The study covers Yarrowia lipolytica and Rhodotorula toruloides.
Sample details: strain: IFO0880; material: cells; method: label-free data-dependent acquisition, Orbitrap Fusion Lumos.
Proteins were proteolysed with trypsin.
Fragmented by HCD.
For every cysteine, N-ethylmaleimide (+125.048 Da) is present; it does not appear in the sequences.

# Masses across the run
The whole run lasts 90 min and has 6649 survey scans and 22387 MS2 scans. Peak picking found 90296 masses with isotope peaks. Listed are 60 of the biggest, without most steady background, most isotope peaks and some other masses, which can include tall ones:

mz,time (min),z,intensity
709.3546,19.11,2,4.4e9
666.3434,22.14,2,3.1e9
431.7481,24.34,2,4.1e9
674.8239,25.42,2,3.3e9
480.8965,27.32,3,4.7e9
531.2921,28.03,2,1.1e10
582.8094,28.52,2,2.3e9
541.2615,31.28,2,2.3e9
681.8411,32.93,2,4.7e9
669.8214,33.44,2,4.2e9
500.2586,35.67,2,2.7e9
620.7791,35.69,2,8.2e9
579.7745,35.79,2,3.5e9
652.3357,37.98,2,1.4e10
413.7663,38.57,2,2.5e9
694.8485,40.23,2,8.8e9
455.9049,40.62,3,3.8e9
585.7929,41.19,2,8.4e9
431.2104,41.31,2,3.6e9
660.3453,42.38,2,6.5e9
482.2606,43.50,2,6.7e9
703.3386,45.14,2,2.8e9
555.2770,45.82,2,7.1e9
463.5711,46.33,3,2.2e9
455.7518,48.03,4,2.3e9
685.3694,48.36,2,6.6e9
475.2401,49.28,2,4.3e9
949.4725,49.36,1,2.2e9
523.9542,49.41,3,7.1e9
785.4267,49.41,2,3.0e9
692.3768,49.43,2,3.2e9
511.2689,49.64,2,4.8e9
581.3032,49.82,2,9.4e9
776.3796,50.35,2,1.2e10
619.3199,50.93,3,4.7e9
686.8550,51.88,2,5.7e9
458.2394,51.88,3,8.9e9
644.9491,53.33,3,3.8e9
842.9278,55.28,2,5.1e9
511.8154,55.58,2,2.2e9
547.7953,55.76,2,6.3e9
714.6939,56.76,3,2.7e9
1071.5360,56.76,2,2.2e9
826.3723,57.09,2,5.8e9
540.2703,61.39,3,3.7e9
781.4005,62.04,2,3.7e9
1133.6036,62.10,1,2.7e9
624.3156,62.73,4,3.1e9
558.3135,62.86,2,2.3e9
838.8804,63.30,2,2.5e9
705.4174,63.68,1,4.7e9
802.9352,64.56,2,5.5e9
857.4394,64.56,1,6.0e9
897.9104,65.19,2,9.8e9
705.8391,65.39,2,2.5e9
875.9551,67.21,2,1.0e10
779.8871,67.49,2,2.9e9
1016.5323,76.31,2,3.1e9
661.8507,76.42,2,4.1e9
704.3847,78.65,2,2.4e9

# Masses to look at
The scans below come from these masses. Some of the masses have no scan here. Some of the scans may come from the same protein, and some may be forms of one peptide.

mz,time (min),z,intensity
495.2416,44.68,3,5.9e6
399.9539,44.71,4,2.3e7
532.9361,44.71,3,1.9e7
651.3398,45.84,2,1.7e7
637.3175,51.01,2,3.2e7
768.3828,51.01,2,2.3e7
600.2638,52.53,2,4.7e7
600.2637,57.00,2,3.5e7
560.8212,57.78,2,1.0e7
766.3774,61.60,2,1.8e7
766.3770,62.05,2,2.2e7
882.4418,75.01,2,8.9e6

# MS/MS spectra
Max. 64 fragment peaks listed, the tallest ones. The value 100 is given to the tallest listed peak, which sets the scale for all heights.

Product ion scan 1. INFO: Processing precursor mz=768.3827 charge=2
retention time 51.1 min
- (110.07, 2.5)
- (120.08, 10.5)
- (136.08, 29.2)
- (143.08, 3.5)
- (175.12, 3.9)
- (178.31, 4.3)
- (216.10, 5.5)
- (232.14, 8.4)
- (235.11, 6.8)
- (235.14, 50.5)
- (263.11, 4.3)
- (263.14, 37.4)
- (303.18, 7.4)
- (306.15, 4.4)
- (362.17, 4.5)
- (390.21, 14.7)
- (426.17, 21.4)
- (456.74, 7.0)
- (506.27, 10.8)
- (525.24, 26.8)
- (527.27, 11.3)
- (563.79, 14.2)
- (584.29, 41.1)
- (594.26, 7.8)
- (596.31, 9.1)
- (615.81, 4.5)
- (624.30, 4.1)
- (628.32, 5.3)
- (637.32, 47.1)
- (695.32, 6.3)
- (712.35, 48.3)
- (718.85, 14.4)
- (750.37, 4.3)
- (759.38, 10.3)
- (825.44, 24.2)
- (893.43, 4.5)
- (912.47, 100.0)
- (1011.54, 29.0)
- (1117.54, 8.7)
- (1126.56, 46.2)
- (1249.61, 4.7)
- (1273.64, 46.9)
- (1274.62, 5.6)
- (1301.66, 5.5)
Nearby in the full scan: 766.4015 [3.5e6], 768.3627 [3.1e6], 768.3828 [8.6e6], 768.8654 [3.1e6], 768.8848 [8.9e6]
Top candidate: VYFDVSIQGHSAGR (0.99)
Protein: peptidylprolyl isomerase (FGENESH: predicted gene_1.61, A0A0K3C6W1)
Identified fragments:
110.07,imm. H
120.08,imm. F
136.08,imm. Y
175.12,y1
216.10,int(SAG)
232.14,y2
235.14,a2
263.14,b2
303.18,y3
390.21,y4
426.17,int(YFD)
456.74,y9²⁺
506.27,y10²⁺
525.24,b4
527.27,y5
563.79,y11²⁺
584.29,y6
596.31,a5
624.30,b5
628.32,y12-H2O²⁺
637.32,y12²⁺
695.32,y7-NH3
712.35,y7
718.85,y13²⁺
759.38,prec-H2O²⁺
825.44,y8
912.47,y9
1011.54,y10
1126.56,y11
1273.64,y12

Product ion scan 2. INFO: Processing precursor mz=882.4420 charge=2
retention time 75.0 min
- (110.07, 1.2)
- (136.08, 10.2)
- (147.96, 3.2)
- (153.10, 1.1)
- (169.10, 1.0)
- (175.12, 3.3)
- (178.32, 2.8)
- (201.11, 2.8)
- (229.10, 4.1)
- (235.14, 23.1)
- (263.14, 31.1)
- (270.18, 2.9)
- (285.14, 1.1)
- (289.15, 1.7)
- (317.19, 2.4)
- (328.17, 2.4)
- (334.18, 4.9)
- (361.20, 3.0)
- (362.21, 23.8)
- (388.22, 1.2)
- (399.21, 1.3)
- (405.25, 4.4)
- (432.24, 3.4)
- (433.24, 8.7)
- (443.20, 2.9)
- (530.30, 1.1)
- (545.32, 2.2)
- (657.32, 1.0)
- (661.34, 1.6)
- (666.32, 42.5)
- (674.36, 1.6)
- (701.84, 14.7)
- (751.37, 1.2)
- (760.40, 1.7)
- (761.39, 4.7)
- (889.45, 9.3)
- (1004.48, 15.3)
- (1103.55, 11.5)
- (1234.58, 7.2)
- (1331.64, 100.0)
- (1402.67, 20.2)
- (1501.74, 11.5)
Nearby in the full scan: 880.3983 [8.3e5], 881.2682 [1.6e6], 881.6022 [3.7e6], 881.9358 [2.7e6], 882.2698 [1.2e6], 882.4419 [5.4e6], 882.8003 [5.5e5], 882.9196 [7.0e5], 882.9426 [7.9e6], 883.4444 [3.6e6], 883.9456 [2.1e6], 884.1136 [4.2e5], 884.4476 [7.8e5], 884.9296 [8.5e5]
Top candidate: YVVAPMVDQSELAWR (0.99)
Protein: tRNA-dihydrouridine(16/17) synthase [NAD(P)(+)] (FGENESH: predicted gene_8.13, A0A0K3CI51)
Identified fragments:
136.08,imm. Y
169.10,int(AP)
175.12,y1
201.11,int(PM-CO)
229.10,int(PM)
235.14,a2
263.14,b2
270.18,int(VVA)
328.17,int(PMV)
361.20,y2
362.21,b3
399.21,int(VAPM)
405.25,a4
432.24,y3
433.24,b4
443.20,int(PMVD)
530.30,b5
545.32,y4
657.32,y11-H2O²⁺
661.34,b6
666.32,y11²⁺
674.36,y5
701.84,y12²⁺
751.37,y13²⁺
760.40,b7
761.39,y6
889.45,y7
1004.48,y8
1103.55,y9
1234.58,y10
1331.64,y11
1402.67,y12
1501.74,y13

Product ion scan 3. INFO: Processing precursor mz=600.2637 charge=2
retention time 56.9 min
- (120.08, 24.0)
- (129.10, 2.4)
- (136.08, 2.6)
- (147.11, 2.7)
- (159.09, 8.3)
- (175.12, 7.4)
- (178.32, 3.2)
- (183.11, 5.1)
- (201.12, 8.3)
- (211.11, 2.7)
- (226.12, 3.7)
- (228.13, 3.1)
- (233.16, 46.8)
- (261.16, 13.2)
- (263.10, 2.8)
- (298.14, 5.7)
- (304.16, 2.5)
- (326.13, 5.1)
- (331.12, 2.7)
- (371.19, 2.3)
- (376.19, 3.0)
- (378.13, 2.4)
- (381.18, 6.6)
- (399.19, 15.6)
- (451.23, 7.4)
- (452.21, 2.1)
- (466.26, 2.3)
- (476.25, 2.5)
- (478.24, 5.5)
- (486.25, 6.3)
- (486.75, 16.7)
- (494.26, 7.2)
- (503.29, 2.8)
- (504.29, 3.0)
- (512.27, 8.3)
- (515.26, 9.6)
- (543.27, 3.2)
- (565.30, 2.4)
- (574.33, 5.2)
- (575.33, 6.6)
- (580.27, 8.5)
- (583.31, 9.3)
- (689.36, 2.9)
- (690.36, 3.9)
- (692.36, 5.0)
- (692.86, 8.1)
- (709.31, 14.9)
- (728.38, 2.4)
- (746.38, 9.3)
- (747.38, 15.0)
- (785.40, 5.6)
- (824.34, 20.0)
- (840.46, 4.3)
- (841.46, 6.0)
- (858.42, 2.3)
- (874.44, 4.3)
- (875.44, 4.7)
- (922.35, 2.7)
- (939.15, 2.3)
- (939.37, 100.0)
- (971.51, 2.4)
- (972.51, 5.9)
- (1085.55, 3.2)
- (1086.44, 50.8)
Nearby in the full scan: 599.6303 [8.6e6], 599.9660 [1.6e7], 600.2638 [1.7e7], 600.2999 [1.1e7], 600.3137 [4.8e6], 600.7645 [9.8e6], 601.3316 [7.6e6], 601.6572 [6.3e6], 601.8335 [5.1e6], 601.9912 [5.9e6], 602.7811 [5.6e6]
Top candidate: IFDDEEFER (0.99)
Protein: Saccharopine dehydrogenase [NAD(+), L-lysine-forming] (RHTO0S_08e01002g, A0A061B1M7)
Identified fragments:
120.08,imm. F
175.12,y1
233.16,a2
261.16,b2
263.10,int(FD)
304.16,y2
376.19,b3
378.13,int(FDD)
451.23,y3
580.27,y4
709.31,y5
824.34,y6
922.35,y7-NH3
939.37,y7
1086.44,y8

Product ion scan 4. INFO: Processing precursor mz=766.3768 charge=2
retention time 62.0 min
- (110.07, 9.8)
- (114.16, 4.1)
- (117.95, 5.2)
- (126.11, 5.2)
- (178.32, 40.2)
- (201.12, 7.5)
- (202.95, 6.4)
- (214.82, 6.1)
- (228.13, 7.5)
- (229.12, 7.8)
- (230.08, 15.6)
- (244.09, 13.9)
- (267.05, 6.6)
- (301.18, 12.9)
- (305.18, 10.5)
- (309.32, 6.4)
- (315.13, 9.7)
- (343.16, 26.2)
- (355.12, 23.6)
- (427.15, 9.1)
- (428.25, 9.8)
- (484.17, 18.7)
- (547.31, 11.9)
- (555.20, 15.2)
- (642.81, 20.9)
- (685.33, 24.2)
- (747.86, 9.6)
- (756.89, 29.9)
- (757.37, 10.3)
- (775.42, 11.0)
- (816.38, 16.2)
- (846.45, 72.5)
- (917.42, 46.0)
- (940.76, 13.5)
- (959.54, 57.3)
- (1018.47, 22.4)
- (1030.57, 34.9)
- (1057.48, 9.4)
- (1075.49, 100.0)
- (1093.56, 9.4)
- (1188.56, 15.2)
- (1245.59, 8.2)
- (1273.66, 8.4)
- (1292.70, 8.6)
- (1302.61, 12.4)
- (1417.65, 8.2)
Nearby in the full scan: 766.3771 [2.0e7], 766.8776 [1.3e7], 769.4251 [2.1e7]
Top candidate: EENEAIADLELASK (0.99)
Protein: peptidylprolyl isomerase (FGENESH: predicted gene_1.61, A0A0K3C6W1)
Identified fragments:
305.18,y3
315.13,int(NEA)
355.12,b3-H2O
484.17,b4-H2O
547.31,y5
555.20,b5-H2O
757.37,prec-H2O²⁺
775.42,y7
846.45,y8
959.54,y9
1030.57,y10
1273.66,y12

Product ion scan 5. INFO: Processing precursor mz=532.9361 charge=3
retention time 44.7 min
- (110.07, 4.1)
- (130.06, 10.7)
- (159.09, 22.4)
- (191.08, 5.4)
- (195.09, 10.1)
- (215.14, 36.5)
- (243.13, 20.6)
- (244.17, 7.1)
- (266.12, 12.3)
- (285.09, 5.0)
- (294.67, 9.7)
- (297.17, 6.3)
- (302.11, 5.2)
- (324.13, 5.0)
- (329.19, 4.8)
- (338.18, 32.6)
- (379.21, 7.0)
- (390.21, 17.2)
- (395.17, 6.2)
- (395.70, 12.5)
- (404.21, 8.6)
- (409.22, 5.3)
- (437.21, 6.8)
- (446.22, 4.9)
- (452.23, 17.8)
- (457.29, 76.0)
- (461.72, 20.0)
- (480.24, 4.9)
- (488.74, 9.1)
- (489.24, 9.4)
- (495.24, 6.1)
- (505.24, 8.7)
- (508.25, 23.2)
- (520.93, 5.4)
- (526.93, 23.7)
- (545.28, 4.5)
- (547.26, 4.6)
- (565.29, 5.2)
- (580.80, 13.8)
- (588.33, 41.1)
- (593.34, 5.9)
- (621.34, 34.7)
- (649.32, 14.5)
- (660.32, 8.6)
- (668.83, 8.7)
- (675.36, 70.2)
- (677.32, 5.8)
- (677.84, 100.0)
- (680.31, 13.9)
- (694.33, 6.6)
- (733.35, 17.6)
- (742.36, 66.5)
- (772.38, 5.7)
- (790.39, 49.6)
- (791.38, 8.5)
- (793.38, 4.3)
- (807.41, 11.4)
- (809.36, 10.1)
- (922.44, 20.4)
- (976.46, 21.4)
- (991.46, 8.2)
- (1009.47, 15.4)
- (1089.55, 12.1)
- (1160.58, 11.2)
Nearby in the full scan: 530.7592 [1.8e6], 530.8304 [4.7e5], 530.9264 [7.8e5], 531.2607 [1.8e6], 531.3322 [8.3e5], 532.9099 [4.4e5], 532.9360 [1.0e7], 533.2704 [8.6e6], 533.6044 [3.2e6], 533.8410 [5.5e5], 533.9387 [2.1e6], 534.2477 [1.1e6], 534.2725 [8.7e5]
Top candidate: LEGHALWDSMGRPK (0.99)
Protein: tRNA-dihydrouridine(16/17) synthase [NAD(P)(+)] (FGENESH: predicted gene_8.13, A0A0K3CI51)
Identified fragments:
110.07,imm. H
159.09,imm. W
195.09,int(GH)
215.14,a2
243.13,b2
244.17,y2
266.12,int(GHA)
294.67,y5²⁺
302.11,int(WD)
324.13,int(EGH)
338.18,y6²⁺
379.21,int(GHAL)
395.17,int(EGHA)
395.70,y7²⁺
404.21,b7²⁺
409.22,a4
437.21,b4
452.23,y12³⁺
457.29,y4
461.72,b8²⁺
488.74,y8²⁺
489.24,y8²⁺+i
495.24,y13³⁺
505.24,b9²⁺
508.25,b5
526.93,prec-H2O³⁺
545.28,y9²⁺
580.80,y10²⁺
588.33,y5
593.34,a6
621.34,b6
649.32,y11²⁺
668.83,y12-H2O²⁺
675.36,y6
677.32,b12²⁺
677.84,y12²⁺
733.35,y13-H2O²⁺
742.36,y13²⁺
772.38,y7-H2O
790.39,y7
807.41,b7
922.44,b8
976.46,y8
991.46,b9-H2O
1009.47,b9
1089.55,y9
1160.58,y10

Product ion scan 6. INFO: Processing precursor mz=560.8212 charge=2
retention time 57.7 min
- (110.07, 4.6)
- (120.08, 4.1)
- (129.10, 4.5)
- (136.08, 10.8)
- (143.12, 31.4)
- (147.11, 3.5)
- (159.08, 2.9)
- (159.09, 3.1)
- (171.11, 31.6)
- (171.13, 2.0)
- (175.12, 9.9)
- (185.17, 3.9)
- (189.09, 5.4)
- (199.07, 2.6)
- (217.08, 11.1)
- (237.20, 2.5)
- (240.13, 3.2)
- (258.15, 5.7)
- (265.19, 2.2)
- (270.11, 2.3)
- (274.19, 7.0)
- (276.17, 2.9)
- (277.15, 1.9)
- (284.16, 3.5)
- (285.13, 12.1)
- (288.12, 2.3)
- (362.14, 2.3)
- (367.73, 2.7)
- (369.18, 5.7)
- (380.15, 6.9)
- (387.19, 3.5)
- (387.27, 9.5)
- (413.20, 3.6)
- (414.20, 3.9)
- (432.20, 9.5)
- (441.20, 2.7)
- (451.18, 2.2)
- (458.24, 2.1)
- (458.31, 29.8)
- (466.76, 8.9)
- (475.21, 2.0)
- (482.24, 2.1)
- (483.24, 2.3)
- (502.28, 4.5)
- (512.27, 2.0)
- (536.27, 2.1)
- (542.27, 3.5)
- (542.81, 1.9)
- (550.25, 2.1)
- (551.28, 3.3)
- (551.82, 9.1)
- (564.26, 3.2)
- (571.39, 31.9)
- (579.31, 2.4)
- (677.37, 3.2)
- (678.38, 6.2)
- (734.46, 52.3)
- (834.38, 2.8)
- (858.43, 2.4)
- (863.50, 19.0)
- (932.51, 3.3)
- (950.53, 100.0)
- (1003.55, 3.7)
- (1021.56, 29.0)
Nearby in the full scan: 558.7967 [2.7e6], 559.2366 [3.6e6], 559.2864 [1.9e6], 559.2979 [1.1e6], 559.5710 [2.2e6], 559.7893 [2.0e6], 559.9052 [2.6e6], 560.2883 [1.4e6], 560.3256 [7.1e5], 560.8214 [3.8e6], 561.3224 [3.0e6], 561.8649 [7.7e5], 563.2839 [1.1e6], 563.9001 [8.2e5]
Top candidate: VASEYLAIVR (0.99)
Protein: tRNA-dihydrouridine(16/17) synthase [NAD(P)(+)] (FGENESH: predicted gene_8.13, A0A0K3CI51)
Identified fragments:
136.08,imm. Y
143.12,a2
159.08,int(AS)
171.11,b2
175.12,y1
189.09,int(SE-CO)
199.07,int(SE-H2O)
217.08,int(SE)
240.13,b3-H2O
258.15,b3
270.11,int(ASE-H2O)
274.19,y2
277.15,int(YL)
288.12,int(ASE)
362.14,int(SEY-H2O)
367.73,y6²⁺
369.18,b4-H2O
380.15,int(SEY)
387.19,b4
387.27,y3
451.18,int(ASEY)
458.31,y4
466.76,y8-H2O²⁺
502.28,y9-H2O²⁺
550.25,b5
551.82,prec-H2O²⁺
571.39,y5
734.46,y6
863.50,y7
932.51,y8-H2O
950.53,y8
1003.55,y9-H2O
1021.56,y9

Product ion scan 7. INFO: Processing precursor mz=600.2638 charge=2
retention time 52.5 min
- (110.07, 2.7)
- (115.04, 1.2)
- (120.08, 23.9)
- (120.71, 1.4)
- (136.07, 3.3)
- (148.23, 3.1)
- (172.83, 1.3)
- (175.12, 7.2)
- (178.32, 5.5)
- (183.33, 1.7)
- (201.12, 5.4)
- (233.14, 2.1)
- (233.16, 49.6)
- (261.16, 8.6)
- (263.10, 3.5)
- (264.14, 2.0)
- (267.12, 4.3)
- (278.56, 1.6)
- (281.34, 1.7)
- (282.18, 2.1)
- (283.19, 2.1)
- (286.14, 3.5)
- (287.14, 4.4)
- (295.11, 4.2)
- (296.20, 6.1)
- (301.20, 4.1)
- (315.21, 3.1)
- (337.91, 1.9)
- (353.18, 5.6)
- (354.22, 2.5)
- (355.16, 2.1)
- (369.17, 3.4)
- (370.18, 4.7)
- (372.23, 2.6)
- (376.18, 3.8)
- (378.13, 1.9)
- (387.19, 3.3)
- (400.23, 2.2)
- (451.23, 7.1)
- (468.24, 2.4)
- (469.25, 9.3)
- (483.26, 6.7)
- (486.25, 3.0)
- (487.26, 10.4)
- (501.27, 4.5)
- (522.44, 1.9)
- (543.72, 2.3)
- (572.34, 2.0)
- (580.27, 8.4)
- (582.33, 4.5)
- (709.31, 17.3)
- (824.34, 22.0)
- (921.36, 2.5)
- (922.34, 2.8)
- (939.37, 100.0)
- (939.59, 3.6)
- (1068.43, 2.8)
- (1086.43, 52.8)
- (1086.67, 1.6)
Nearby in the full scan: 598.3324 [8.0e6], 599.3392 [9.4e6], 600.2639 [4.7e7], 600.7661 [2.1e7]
The same precursor as scan 3, but 4 min earlier. Recurring here: that scan's b3, y1, y3, y4, y5, y6, y7 and y8.
Top candidate: IFDDEEFER (0.99)
Protein: Saccharopine dehydrogenase [NAD(+), L-lysine-forming] (RHTO0S_08e01002g, A0A061B1M7)
Identified fragments:
120.08,imm. F
175.12,y1
233.16,a2
261.16,b2
263.10,int(FD)
355.16,y5²⁺
376.18,b3
378.13,int(FDD)
451.23,y3
543.72,y8²⁺
580.27,y4
709.31,y5
824.34,y6
921.36,y7-H2O
922.34,y7-NH3
939.37,y7
1068.43,y8-H2O
1086.43,y8

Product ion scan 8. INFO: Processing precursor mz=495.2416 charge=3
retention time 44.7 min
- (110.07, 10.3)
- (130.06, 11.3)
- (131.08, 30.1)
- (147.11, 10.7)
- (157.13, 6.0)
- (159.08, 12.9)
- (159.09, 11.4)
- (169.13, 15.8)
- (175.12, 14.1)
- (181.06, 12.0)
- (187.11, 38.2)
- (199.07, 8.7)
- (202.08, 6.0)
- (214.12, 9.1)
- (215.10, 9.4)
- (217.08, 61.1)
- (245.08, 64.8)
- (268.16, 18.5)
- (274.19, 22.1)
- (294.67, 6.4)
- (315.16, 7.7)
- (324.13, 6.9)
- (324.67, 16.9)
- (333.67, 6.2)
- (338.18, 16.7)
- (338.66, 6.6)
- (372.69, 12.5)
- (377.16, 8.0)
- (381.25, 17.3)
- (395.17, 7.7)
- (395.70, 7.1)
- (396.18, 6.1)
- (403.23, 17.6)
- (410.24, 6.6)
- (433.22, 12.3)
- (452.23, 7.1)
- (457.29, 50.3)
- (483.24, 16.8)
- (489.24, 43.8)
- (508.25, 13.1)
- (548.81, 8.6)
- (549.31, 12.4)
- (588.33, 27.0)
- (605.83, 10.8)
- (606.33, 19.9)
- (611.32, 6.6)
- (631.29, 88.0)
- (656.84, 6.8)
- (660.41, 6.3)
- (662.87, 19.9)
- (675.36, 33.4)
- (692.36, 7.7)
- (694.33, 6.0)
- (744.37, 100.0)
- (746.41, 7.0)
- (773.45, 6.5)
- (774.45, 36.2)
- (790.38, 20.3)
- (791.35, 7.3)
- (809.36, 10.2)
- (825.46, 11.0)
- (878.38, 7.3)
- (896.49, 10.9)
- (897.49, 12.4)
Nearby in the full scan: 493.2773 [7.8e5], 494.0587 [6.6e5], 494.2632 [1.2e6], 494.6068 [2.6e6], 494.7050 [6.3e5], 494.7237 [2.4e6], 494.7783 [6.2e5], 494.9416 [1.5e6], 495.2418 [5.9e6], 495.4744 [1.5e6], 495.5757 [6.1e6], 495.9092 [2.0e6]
Compared with scan 5, this peptide measures about 113.08 Da lighter. The two peak together, so the shorter may have broken off the longer in the ion source. The peaks in common include scan 5's y4, y5, y5²⁺, y6, y6²⁺, y7, y7²⁺ and y12³⁺. Shifted by that mass: scan 5's b4 to 324.13 (b3 here), b5 to 395.17 (b4 here), b6 to 508.25 (b5 here), b7 to 694.33 (b6 here), b8 to 809.36 (b7 here).
Top candidate: EGHALWDSMGRPK (0.99)
Protein: tRNA-dihydrouridine(16/17) synthase [NAD(P)(+)] (FGENESH: predicted gene_8.13, A0A0K3CI51)
Identified fragments:
110.07,imm. H
147.11,y1
159.08,a2
159.09,imm. W
294.67,y5²⁺
324.13,b3
338.18,y6²⁺
338.66,b6-H2O²⁺
377.16,b4-H2O
395.17,b4
395.70,y7²⁺
396.18,b7-H2O²⁺
433.22,y11³⁺
452.23,y12³⁺
457.29,y4
489.24,prec-H2O³⁺
508.25,b5
588.33,y5
675.36,y6
694.33,b6
790.38,y7
791.35,b7-H2O
809.36,b7
878.38,b8-H2O

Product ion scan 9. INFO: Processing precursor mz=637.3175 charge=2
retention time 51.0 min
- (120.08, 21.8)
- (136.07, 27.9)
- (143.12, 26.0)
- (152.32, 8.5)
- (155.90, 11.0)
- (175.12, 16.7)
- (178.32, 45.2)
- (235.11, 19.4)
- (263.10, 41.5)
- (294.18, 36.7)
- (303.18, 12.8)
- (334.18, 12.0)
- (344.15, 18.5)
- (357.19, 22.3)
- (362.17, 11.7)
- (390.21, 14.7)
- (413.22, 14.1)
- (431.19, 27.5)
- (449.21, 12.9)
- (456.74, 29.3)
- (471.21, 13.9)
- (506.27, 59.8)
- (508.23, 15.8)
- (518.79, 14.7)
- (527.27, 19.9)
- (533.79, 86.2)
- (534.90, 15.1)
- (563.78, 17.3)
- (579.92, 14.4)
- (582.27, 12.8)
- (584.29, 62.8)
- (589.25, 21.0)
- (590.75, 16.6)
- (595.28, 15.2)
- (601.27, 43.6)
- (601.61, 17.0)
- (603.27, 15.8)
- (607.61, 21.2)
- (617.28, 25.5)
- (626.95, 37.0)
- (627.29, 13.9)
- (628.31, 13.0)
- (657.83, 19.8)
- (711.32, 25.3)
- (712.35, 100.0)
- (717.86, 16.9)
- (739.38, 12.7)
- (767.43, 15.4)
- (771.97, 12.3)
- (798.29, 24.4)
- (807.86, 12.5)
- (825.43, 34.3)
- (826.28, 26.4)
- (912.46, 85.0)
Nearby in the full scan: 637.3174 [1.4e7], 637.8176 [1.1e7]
Relative to scan 1, this peptide measures about 262.13 Da lighter. The two peak together, so the shorter may have broken off the longer in the ion source. Shared peaks include scan 1's y5, y6, y7, y8, y9, y9²⁺, y10²⁺ and y11²⁺. Shifted by that mass: that scan's b4 to 263.10 (b2 here), b5 to 362.17 (b3 here).
Top candidate: FDVSIQGHSAGR (0.99)
Protein: peptidylprolyl isomerase (FGENESH: predicted gene_1.61, A0A0K3C6W1)
Identified fragments:
120.08,imm. F
175.12,y1
235.11,a2
263.10,b2
303.18,y3
334.18,a3
362.17,b3
390.21,y4
413.22,y8²⁺
431.19,b4-H2O
449.21,b4
456.74,y9²⁺
506.27,y10²⁺
527.27,y5
563.78,y11²⁺
584.29,y6
628.31,prec-H2O²⁺
712.35,y7
825.43,y8
912.46,y9

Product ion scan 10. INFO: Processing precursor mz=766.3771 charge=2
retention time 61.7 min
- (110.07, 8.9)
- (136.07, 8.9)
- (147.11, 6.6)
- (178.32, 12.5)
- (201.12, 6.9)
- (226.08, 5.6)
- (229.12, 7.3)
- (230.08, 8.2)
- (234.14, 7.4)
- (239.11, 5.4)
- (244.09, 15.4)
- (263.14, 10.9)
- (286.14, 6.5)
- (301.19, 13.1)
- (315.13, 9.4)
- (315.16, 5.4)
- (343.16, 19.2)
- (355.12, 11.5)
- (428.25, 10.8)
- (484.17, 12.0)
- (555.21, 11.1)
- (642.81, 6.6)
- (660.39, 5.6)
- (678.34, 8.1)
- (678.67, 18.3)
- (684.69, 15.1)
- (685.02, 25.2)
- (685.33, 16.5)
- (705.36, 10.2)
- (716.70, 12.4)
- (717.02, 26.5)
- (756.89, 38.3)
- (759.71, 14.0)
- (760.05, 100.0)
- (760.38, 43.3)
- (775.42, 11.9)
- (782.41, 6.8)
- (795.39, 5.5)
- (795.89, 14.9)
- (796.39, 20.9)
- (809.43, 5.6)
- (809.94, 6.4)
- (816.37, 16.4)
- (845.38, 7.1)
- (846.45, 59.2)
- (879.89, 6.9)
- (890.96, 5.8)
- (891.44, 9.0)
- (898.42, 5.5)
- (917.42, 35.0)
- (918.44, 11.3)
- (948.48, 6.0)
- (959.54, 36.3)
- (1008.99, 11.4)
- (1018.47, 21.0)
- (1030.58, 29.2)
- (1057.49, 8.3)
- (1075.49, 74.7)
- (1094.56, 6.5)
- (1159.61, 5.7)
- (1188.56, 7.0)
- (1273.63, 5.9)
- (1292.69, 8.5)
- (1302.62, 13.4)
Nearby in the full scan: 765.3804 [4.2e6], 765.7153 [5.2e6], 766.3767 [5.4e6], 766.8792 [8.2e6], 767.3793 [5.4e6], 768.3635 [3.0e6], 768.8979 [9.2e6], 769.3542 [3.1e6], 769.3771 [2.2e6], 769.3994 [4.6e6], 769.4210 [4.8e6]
Same precursor as scan 4 and at about the same time. Shared peaks include scan 4's y7, y8, y9 and y10.
Top candidate: EENEAIADLELASK (0.95)
Protein: peptidylprolyl isomerase (FGENESH: predicted gene_1.61, A0A0K3C6W1)
Identified fragments:
147.11,y1
234.14,y2
355.12,b3-H2O
484.17,b4-H2O
555.21,b5-H2O
660.39,y6
775.42,y7
846.45,y8
959.54,y9
1030.58,y10
1159.61,y11

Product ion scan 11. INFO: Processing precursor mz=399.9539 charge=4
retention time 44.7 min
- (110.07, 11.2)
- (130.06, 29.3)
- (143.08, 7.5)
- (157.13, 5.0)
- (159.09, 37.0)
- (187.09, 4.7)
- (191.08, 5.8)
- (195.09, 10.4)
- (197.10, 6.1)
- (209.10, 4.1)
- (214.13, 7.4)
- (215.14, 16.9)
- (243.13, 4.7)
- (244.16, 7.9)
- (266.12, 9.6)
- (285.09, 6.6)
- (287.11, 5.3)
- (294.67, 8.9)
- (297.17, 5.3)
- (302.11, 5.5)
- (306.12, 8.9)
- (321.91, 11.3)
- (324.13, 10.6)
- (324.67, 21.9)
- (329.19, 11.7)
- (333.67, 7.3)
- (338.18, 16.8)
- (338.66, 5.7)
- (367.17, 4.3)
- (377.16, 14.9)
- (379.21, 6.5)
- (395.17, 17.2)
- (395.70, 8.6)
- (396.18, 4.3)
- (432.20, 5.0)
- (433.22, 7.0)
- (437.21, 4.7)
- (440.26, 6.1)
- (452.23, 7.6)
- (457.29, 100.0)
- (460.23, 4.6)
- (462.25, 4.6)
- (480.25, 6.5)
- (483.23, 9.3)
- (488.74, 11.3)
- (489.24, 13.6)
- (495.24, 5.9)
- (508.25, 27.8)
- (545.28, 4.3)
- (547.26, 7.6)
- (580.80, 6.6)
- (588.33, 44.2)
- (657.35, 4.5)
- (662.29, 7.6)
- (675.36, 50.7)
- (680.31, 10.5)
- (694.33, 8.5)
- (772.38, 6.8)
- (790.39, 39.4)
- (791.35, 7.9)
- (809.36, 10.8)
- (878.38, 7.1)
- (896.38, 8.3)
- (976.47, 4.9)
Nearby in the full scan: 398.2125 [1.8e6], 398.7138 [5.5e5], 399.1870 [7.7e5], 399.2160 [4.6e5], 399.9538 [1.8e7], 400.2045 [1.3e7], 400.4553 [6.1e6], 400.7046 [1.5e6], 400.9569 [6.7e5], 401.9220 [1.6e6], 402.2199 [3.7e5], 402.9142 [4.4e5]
The same neutral mass as scan 5, at another charge and at about the same time. Recurring here: that scan's y7, y7²⁺, y8, y8²⁺, y9²⁺, y10²⁺, y12³⁺ and y13³⁺.
Top candidate: LEGHALWDSMGRPK (0.99)
Protein: tRNA-dihydrouridine(16/17) synthase [NAD(P)(+)] (FGENESH: predicted gene_8.13, A0A0K3CI51)
Identified fragments:
110.07,imm. H
159.09,imm. W
195.09,int(GH)
209.10,int(HA)
214.13,int(GR)
215.14,a2
243.13,b2
244.16,y2
266.12,int(GHA)
294.67,y5²⁺
302.11,int(WD)
306.12,int(EGH-H2O)
324.13,int(EGH)
338.18,y6²⁺
379.21,int(GHAL)
395.17,int(EGHA)
395.70,y7²⁺
432.20,int(SMGR)
433.22,y11³⁺
437.21,b4
440.26,y4-NH3
452.23,y12³⁺
457.29,y4
488.74,y8²⁺
489.24,y8²⁺+i
495.24,y13³⁺
508.25,b5
545.28,y9²⁺
580.80,y10²⁺
588.33,y5
657.35,y6-H2O
675.36,y6
772.38,y7-H2O
790.39,y7
976.47,y8

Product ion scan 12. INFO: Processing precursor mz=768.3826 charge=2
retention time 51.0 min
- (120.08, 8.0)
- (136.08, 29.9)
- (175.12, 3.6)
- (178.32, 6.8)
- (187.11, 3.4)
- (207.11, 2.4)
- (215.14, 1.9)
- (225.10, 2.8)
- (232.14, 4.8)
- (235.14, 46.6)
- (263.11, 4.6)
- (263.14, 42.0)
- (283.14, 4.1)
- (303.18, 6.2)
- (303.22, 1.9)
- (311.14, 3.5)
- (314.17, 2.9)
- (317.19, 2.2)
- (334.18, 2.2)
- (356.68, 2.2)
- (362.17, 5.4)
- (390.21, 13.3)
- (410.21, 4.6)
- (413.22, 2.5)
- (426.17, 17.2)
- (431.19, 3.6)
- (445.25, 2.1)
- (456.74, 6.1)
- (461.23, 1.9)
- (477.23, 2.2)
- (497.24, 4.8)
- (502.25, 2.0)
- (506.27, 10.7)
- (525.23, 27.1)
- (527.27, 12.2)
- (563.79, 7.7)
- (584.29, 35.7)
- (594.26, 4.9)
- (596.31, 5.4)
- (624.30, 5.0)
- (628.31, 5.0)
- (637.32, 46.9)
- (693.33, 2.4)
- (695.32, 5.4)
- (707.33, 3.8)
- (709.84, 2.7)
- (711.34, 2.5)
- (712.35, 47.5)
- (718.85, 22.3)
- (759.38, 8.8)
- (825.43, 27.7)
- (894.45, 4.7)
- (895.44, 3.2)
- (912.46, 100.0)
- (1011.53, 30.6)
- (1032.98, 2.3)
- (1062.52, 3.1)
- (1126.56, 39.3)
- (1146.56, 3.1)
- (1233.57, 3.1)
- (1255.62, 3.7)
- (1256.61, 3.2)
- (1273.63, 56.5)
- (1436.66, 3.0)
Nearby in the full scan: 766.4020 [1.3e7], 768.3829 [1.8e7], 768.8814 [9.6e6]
The same precursor as scan 1 and at about the same time. Shared peaks include that scan's y9²⁺, y10, y10²⁺, y11, y11²⁺, y12, y12²⁺ and y13²⁺.
Top candidate: VYFDVSIQGHSAGR (0.99)
Protein: peptidylprolyl isomerase (FGENESH: predicted gene_1.61, A0A0K3C6W1)
Identified fragments:
120.08,imm. F
136.08,imm. Y
175.12,y1
187.11,int(VS)
225.10,int(HS)
232.14,y2
235.14,a2
263.14,b2
283.14,int(YF-CO)
303.18,y3
311.14,int(YF)
356.68,y7²⁺
362.17,int(FDV)
390.21,y4
410.21,b3
413.22,y8²⁺
426.17,int(YFD)
456.74,y9²⁺
497.24,a4
506.27,y10²⁺
525.23,b4
527.27,y5
563.79,y11²⁺
584.29,y6
596.31,a5
624.30,b5
628.31,y12-H2O²⁺
637.32,y12²⁺
693.33,b6-H2O
695.32,y7-NH3
711.34,b6
712.35,y7
718.85,y13²⁺
759.38,prec-H2O²⁺
825.43,y8
894.45,y9-H2O
895.44,y9-NH3
912.46,y9
1011.53,y10
1126.56,y11
1146.56,b10
1255.62,y12-H2O
1256.61,y12-NH3
1273.63,y12

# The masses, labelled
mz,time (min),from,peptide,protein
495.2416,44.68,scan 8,EGHALWDSMGRPK,tRNA-dihydrouridine(16/17) synthase [NAD(P)(+)] (A0A0K3CI51)
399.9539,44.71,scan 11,LEGHALWDSMGRPK,tRNA-dihydrouridine(16/17) synthase [NAD(P)(+)] (A0A0K3CI51)
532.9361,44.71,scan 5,LEGHALWDSMGRPK,tRNA-dihydrouridine(16/17) synthase [NAD(P)(+)] (A0A0K3CI51)
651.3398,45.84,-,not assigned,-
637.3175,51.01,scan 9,FDVSIQGHSAGR,peptidylprolyl isomerase (A0A0K3C6W1)
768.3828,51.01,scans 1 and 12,VYFDVSIQGHSAGR,peptidylprolyl isomerase (A0A0K3C6W1)
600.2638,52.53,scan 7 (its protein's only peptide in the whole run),IFDDEEFER,"Saccharopine dehydrogenase [NAD(+), L-lysine-forming] (A0A061B1M7) (rests on one peptide)"
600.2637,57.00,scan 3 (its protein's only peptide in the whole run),IFDDEEFER,"Saccharopine dehydrogenase [NAD(+), L-lysine-forming] (A0A061B1M7) (rests on one peptide)"
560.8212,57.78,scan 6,VASEYLAIVR,tRNA-dihydrouridine(16/17) synthase [NAD(P)(+)] (A0A0K3CI51)
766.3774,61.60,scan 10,EENEAIADLELASK,peptidylprolyl isomerase (A0A0K3C6W1)
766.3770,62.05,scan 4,EENEAIADLELASK,peptidylprolyl isomerase (A0A0K3C6W1)
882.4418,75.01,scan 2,YVVAPMVDQSELAWR,tRNA-dihydrouridine(16/17) synthase [NAD(P)(+)] (A0A0K3CI51)

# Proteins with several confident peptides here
- Scans 1, 4, 9, 10 and 12: 3 peptides of peptidylprolyl isomerase (FGENESH: predicted gene_1.61, A0A0K3C6W1). These scans cover residues 6-19 and 326-339 of its 374 residues.
- Scans 2, 5, 6, 8 and 11: 4 peptides of tRNA-dihydrouridine(16/17) synthase [NAD(P)(+)] (FGENESH: predicted gene_8.13, A0A0K3CI51). These scans cover residues 41-69 and 336-345 of its 638 residues.